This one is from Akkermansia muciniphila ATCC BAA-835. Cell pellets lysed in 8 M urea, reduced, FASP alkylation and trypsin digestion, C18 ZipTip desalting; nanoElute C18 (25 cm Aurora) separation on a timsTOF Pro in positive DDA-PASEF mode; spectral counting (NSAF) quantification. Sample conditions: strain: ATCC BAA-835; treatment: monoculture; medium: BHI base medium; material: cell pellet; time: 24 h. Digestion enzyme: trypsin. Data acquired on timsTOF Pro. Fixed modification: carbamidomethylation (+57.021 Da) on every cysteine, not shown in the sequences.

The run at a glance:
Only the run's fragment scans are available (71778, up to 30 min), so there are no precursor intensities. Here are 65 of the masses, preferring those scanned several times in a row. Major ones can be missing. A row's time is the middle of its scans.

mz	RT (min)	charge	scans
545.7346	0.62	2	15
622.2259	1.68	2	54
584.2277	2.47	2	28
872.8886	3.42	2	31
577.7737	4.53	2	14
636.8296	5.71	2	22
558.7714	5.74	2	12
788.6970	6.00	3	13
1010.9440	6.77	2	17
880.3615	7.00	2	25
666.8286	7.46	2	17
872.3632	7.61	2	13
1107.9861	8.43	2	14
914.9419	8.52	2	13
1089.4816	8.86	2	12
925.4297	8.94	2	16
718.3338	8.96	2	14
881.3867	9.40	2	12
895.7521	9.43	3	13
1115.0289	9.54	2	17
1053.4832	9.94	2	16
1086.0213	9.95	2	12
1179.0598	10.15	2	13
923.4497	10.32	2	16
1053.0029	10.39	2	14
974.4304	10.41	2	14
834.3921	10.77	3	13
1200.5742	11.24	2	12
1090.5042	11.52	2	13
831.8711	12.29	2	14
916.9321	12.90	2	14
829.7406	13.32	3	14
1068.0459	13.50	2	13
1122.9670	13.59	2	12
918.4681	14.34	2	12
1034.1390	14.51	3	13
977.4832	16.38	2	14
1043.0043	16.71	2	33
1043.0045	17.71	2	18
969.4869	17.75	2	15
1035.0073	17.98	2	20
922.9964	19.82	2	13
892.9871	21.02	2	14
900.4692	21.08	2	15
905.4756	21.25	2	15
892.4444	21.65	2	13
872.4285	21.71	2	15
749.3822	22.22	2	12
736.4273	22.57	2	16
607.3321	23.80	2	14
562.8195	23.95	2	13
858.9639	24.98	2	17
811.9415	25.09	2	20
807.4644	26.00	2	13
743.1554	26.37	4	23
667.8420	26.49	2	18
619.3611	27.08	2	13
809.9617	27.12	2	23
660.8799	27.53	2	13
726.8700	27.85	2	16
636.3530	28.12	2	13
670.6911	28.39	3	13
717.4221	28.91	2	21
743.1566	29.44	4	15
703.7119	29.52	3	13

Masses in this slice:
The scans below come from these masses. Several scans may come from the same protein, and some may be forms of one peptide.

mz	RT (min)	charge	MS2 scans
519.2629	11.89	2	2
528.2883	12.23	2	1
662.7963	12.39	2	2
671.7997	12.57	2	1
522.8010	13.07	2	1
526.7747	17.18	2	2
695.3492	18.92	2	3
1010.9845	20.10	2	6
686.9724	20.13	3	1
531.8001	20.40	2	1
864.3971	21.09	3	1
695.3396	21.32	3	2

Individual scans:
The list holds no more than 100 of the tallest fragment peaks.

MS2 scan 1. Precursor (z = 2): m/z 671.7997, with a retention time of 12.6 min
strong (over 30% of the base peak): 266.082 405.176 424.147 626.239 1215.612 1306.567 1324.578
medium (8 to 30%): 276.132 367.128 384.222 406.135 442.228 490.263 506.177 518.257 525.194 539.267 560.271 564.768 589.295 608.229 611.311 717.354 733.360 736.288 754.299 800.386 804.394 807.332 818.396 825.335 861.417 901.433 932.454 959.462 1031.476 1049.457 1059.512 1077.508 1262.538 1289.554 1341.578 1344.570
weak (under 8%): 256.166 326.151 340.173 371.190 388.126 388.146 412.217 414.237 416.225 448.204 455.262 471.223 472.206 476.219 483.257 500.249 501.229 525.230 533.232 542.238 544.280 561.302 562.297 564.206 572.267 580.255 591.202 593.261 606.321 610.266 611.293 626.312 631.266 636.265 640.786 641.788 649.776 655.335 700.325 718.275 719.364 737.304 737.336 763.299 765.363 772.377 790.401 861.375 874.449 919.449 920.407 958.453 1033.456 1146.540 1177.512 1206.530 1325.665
Peak identities: 266.082 y2 | 367.128 y3 | 424.147 y4 | 525.194 y5 | 626.239 y6 | 754.299 y7 | 825.335 y8 | 276.132 b2 | 405.176 b3 | 518.257 b4 | 589.295 b5 | 717.354 b6 | 818.396 b7 | 919.449 b8 | 1077.508 b10 | 406.135 y4-H2O | 608.229 y6-H2O | 736.288 y7-H2O | 807.332 y8-H2O | 920.407 y9-H2O | 1049.457 y10-H2O | 1177.512 y11-H2O | 388.146 b3-NH3 | 500.249 b4-H2O | 501.229 b4-NH3 | 572.267 b5-NH3 | 700.325 b6-NH3 | 800.386 b7-H2O | 901.433 b8-H2O | 958.453 b9-H2O | 1059.512 b10-H2O | 1146.540 b11-H2O | 490.263 a4 | 561.302 a5 | 790.401 a7 | 371.190 int(QEL) | 442.228 int(QELA)
Ranking:
1. FQELAQTTGTSC | secure

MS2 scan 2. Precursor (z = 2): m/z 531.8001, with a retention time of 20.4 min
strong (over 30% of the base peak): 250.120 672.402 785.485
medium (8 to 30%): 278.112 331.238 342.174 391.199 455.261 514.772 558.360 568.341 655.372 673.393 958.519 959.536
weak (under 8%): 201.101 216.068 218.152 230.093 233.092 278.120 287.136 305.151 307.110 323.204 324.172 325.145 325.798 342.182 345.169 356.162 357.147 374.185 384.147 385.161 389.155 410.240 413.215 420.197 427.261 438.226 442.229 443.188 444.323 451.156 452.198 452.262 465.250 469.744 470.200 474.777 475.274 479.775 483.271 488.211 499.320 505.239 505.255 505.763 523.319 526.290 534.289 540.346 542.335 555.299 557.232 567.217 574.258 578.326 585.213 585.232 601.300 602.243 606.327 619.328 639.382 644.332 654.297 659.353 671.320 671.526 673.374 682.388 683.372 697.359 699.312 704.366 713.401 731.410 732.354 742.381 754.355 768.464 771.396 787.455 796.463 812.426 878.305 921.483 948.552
Peak identities: 218.152 y2 | 331.238 y3 | 444.323 y4 | 558.360 y5 | 672.402 y6 | 785.485 y7 | 948.552 y8 | 474.777 y8 2+ | 278.112 b2 | 391.199 b3 | 505.239 b4 | 732.354 b6 | 655.372 y6-NH3 | 768.464 y7-NH3 | 488.211 b4-NH3 | 250.120 a2 | 704.366 a6 | 342.174 int(LNN) | 455.261 int(LNNI)
Ranking:
1. NYLNNILAK | secure

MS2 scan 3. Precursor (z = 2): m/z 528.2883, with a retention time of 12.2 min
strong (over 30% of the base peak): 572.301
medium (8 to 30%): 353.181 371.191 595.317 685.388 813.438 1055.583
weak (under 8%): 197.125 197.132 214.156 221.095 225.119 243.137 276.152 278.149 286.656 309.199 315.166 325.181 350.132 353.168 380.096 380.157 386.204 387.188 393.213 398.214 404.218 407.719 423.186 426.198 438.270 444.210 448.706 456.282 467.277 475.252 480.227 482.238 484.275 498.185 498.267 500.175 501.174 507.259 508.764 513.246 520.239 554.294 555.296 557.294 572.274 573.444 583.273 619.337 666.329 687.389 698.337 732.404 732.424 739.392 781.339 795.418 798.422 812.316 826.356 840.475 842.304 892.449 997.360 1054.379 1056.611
Peak identities: 276.152 y2 | 404.218 y3 | 475.252 y4 | 572.301 y5 | 286.656 y5 2+ | 685.388 y6 | 813.438 y7 | 243.137 b2 | 371.191 b3 | 484.275 b4 | 386.204 y3-H2O | 387.188 y3-NH3 | 554.294 y5-H2O | 398.214 y7-H2O 2+ | 353.181 b3-H2O | 892.449 b8-NH3 | 456.282 a4 | 426.198 int(PAQE)
Ranking:
1. ELQIPAQEK | secure

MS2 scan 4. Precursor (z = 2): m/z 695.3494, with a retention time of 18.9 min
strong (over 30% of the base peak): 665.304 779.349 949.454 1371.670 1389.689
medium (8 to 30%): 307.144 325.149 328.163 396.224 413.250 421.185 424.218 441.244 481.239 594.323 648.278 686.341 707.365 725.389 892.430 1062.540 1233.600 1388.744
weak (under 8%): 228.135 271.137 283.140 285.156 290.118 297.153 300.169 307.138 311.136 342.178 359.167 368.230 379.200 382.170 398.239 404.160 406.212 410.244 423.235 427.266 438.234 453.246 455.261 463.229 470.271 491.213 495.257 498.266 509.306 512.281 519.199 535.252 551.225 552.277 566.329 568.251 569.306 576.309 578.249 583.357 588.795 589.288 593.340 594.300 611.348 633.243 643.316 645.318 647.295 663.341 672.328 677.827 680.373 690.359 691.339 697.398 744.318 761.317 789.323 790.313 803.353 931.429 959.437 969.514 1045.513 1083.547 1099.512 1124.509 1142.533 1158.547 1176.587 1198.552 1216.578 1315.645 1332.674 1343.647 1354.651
Peak identities: 307.144 y2 | 421.185 y3 | 568.251 y4 | 665.304 y5 | 779.349 y6 | 892.430 y7 | 949.454 y8 | 1062.540 y9 | 1176.587 y10 | 588.795 y10 2+ | 1233.600 y11 | 1332.674 y12 | 328.163 b4 | 441.244 b5 | 498.266 b6 | 611.348 b7 | 725.389 b8 | 969.514 b10 | 1083.547 b11 | 290.118 y2-NH3 | 404.160 y3-NH3 | 551.225 y4-NH3 | 648.278 y5-NH3 | 1045.513 y9-NH3 | 1216.578 y11-NH3 | 1315.645 y12-NH3 | 311.136 b4-NH3 | 423.235 b5-H2O | 424.218 b5-NH3 | 481.239 b6-NH3 | 593.340 b7-H2O | 594.323 b7-NH3 | 413.250 a5 | 470.271 a6 | 583.357 a7 | 697.398 a8 | 686.341 parent-H2O 2+ | 1389.689 parent | 228.135 int(NL) | 271.137 int(VGN) | 285.156 int(GNL) | 342.178 int(GNLG) | 359.167 int(NPF) | 398.239 int(NLGL) | 519.199 int(PFNC)
Ranking:
1. GVGNLGLNPFNCK | secure

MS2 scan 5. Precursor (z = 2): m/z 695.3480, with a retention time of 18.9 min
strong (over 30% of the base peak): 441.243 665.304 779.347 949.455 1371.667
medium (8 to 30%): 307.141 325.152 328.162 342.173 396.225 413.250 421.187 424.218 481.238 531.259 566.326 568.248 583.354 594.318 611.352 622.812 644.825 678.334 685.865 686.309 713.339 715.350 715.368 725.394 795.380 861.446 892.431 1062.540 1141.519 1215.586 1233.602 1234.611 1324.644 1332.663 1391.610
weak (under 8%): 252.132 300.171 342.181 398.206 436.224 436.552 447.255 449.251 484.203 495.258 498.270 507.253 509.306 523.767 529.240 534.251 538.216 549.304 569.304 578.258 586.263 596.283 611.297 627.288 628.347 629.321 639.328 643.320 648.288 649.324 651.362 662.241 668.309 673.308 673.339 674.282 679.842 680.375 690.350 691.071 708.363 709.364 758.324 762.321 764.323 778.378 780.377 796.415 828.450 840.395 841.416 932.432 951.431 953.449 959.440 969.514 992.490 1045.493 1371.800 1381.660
Same precursor as scan 4 and at about the same time. The peaks in common include that scan's y4, y5, y6, y7, y8, y9, y11 and y12.
Peak identities: 307.141 y2 | 421.187 y3 | 568.248 y4 | 665.304 y5 | 779.347 y6 | 892.431 y7 | 949.455 y8 | 1062.540 y9 | 1233.602 y11 | 1332.663 y12 | 328.162 b4 | 441.243 b5 | 498.270 b6 | 611.352 b7 | 725.394 b8 | 969.514 b10 | 648.288 y5-NH3 | 762.321 y6-NH3 | 932.432 y8-NH3 | 424.218 b5-NH3 | 481.238 b6-NH3 | 594.318 b7-NH3 | 708.363 b8-NH3 | 413.250 a5 | 583.354 a7
Ranking:
1. GVGNLGLNPFNCK | secure
Likely co-fragmented peptide: TPAQMGAALAEAMK, charge 2, m/z 695.34; its peaks: 398.206 b4 | 529.240 b5 | 586.263 b6 | 861.446 y9 | 992.490 y10

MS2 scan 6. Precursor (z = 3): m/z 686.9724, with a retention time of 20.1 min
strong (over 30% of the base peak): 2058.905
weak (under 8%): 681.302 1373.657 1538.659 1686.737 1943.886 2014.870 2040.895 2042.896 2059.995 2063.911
Peak identities: no ion series assigned
Ranking: none found

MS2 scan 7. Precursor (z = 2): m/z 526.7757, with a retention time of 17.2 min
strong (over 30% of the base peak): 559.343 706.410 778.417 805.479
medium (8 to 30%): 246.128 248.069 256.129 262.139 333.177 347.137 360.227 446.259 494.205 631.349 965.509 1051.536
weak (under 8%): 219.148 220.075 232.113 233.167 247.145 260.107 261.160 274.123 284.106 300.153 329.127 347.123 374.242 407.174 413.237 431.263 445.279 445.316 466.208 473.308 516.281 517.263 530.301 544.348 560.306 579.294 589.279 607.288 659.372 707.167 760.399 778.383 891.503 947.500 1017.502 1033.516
Peak identities: 262.139 y2 | 333.177 y3 | 446.259 y4 | 559.343 y5 | 706.410 y6 | 805.479 y7 | 965.509 y8 | 248.069 b2 | 347.137 b3 | 494.205 b4 | 607.288 b5 | 947.500 y8-H2O | 329.127 b3-H2O | 589.279 b5-H2O | 220.075 a2 | 466.208 a4 | 579.294 a5 | 219.148 int(VF-CO) | 232.113 int(CV-CO) | 247.145 int(VF) | 260.107 int(CV) | 261.160 int(FI) | 300.153 int(IAD) | 360.227 int(VFI) | 374.242 int(FII) | 407.174 int(CVF) | 413.237 int(IIAD) | 445.279 int(FIIA) | 473.308 int(VFII)
Ranking:
1. SCVFIIADK | secure

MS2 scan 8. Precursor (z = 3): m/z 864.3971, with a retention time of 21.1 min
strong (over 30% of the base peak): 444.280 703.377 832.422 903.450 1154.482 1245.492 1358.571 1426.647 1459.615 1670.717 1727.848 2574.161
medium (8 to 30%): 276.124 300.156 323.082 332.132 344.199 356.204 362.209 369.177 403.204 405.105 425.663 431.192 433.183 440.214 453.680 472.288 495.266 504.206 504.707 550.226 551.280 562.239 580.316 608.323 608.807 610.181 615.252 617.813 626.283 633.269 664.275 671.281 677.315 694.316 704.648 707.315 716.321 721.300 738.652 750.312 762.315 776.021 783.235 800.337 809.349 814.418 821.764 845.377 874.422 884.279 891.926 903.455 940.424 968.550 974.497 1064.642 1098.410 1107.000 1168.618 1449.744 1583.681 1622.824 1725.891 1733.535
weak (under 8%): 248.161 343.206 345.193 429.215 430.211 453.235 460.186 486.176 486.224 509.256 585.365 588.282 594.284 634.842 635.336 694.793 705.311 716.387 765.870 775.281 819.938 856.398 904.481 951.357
Peak identities: 248.161 y2 | 444.280 y4 | 703.377 y6 | 832.422 y7 | 903.455 y8 | 974.497 y9 | 891.926 y16 2+ | 362.209 b3 | 694.316 b6 | 809.349 b7 | 1098.410 b9 | 1245.492 b10 | 1358.571 b11 | 1459.615 b12 | 814.418 y7-H2O | 608.807 y12-NH3 2+ | 940.424 y17-H2O 2+ | 1107.000 y20-NH3 2+ | 344.199 b3-H2O | 1670.717 b15-H2O | 405.105 int(DEC) | 460.186 int(AECV)
Ranking:
1. FTITCADECFLTGTAAECVPVTK | secure

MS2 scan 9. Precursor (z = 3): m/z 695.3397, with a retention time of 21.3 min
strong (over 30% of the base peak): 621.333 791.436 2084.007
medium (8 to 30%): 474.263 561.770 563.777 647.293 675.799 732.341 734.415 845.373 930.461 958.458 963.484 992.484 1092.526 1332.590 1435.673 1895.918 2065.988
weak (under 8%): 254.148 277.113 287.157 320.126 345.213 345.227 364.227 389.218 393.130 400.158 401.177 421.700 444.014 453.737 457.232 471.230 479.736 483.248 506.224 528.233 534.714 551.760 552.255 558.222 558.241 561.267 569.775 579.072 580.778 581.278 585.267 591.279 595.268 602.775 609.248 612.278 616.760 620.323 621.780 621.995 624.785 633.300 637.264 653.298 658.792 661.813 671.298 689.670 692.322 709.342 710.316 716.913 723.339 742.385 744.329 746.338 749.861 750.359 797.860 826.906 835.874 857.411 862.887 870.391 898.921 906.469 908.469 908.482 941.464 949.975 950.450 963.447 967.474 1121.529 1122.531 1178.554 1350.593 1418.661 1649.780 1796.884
Peak identities: 345.227 y3 | 474.263 y4 | 621.333 y5 | 734.415 y6 | 791.436 y7 | 906.469 y8 | 453.737 y8 2+ | 963.484 y9 | 563.777 y10 2+ | 620.323 y11 2+ | 1649.780 y15 | 1796.884 y16 | 1895.918 y17 | 744.329 b7 | 845.373 b8 | 958.458 b9 | 479.736 b9 2+ | 1121.529 b10 | 561.267 b10 2+ | 1178.554 b11 | 647.293 b12 2+ | 1350.593 b13 | 675.799 b13 2+ | 732.341 b14 2+ | 870.391 b16 2+ | 898.921 b17 2+ | 457.232 y4-NH3 | 552.255 b10-H2O 2+ | 580.778 b11-H2O 2+ | 1332.590 b13-H2O | 723.339 b14-H2O 2+ | 930.461 a9 | 689.670 parent-NH3 3+ | 2084.007 parent | 400.158 int(FDH) | 581.278 b11-H2O 2+ isotope | 1122.531 b10 isotope
Ranking:
1. TSVFDHGTLYGDGIFEGIR | secure

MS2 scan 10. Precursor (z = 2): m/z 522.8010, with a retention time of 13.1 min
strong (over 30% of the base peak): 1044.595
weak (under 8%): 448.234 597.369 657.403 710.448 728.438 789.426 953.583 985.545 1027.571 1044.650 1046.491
Peak identities: 448.234 y3 | 789.426 y6 | 597.369 b5 | 710.448 b6 | 1044.595 parent
Ranking:
1. RVVLEICR | probable

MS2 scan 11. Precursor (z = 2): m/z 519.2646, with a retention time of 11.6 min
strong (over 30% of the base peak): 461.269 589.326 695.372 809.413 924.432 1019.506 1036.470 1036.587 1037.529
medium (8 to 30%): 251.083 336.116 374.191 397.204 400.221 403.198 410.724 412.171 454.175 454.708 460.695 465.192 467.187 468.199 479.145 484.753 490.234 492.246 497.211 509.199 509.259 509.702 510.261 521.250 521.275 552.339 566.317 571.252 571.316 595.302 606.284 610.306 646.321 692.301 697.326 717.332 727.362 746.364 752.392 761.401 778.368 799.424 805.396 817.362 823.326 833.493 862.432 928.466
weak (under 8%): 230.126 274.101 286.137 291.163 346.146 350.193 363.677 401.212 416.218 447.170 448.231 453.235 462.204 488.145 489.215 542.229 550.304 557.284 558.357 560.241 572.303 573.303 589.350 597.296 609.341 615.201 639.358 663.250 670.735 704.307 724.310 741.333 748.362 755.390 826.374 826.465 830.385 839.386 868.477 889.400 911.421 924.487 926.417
Peak identities: 291.163 y3 | 461.269 y5 | 589.326 y6 | 752.392 y7 | 809.413 y8 | 924.432 y9 | 286.137 b3 | 571.316 y6-H2O | 572.303 y6-NH3 | 560.241 b5-NH3 | 817.362 b8-NH3 | 510.261 parent-H2O 2+ | 336.116 int(DGY)
Ranking:
1. LDGYQLGSGK | secure

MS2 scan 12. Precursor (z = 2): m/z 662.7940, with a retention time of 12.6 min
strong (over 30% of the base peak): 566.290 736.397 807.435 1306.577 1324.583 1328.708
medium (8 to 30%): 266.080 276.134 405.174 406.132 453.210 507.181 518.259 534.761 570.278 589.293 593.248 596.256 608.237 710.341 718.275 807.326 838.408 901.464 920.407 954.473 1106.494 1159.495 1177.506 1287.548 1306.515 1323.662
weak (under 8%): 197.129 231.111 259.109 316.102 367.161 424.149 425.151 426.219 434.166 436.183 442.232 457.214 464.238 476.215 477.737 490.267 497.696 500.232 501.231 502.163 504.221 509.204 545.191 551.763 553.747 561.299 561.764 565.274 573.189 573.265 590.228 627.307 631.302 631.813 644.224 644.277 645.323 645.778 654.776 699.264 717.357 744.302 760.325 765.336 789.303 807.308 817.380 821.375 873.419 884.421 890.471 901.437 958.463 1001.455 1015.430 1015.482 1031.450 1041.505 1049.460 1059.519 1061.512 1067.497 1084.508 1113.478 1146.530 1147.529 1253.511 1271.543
Against scan 1, this peptide measures about 18.01 Da lighter. Recurring here: scan 1's b2, b3, b4, b5, b6, y2 and y4. Shifted by that mass: that scan's b8 to 901.437, b10 to 1059.519, y5 to 507.181, y6 to 608.237, y8 to 807.326.
Peak identities: 266.080 y2 | 424.149 y4 | 507.181 y5 | 608.237 y6 | 807.326 y8 | 920.407 y9 | 1049.460 y10 | 1177.506 y11 | 276.134 b2 | 405.174 b3 | 518.259 b4 | 589.293 b5 | 717.357 b6 | 901.437 b8 | 958.463 b9 | 1059.519 b10 | 1146.530 b11 | 406.132 y4-H2O | 590.228 y6-H2O | 718.275 y7-H2O | 1031.450 y10-H2O | 1159.495 y11-H2O | 259.109 b2-NH3 | 501.231 b4-NH3 | 884.421 b8-NH3 | 1041.505 b10-H2O | 490.267 a4 | 561.299 a5 | 1324.583 parent | 1147.529 b11 isotope
Ranking:
1. FQELAQTT[Dehydrated]GTSC | uncertain
2. FQELAQTTGT[Dehydrated]SC | outside chance
3. FQELAQT[Dehydrated]TGTSC | outside chance

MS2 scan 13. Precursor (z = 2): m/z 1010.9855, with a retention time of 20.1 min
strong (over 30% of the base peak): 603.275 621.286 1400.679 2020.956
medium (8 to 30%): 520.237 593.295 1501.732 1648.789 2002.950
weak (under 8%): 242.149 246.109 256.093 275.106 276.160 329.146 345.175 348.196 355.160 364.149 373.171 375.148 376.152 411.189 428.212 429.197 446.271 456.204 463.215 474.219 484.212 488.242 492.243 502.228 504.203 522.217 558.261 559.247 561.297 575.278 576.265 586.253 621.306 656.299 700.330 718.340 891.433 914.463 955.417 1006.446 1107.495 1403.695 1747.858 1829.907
Peak identities: 446.271 y4 | 561.297 y5 | 891.433 y8 | 1006.446 y9 | 1107.495 y10 | 1400.679 y13 | 1501.732 y14 | 1648.789 y15 | 1747.858 y16 | 373.171 b4 | 520.237 b5 | 621.286 b6 | 718.340 b7 | 914.463 b9 | 256.093 b3-H2O | 355.160 b4-H2O | 502.228 b5-H2O | 603.275 b6-H2O | 700.330 b7-H2O | 246.109 a3 | 345.175 a4 | 492.243 a5 | 593.295 a6 | 2020.956 parent
Ranking:
1. DGTVFTPPVTDGCLDGITR | secure

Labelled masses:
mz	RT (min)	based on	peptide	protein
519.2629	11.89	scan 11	LDGYQLGSGK	ilvE
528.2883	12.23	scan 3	ELQIPAQEK	ilvE
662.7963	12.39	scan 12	FQELAQTT[Dehydrated]GTSC (site uncertain)	ilvE
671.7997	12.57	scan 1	FQELAQTTGTSC	ilvE
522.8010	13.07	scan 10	RVVLEICR	ilvE
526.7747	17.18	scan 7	SCVFIIADK	ilvE
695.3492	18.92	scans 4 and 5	GVGNLGLNPFNCK	ilvE
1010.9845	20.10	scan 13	DGTVFTPPVTDGCLDGITR	ilvE
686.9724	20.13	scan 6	unassigned	-
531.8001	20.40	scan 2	NYLNNILAK	ilvE
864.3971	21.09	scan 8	FTITCADECFLTGTAAECVPVTK	ilvE
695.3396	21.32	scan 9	TSVFDHGTLYGDGIFEGIR	ilvE

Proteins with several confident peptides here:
- Scans 1, 2, 3, 4, 5, 7, 8, 9, 10, 11, 12 and 13: 10 peptides of Branched-chain-amino-acid aminotransferase (ilvE, B2UQ25). These scans cover residues 17-35, 94-106, 108-116, 152-160, 193-228, 233-265 and 277-288 of its 288 residues.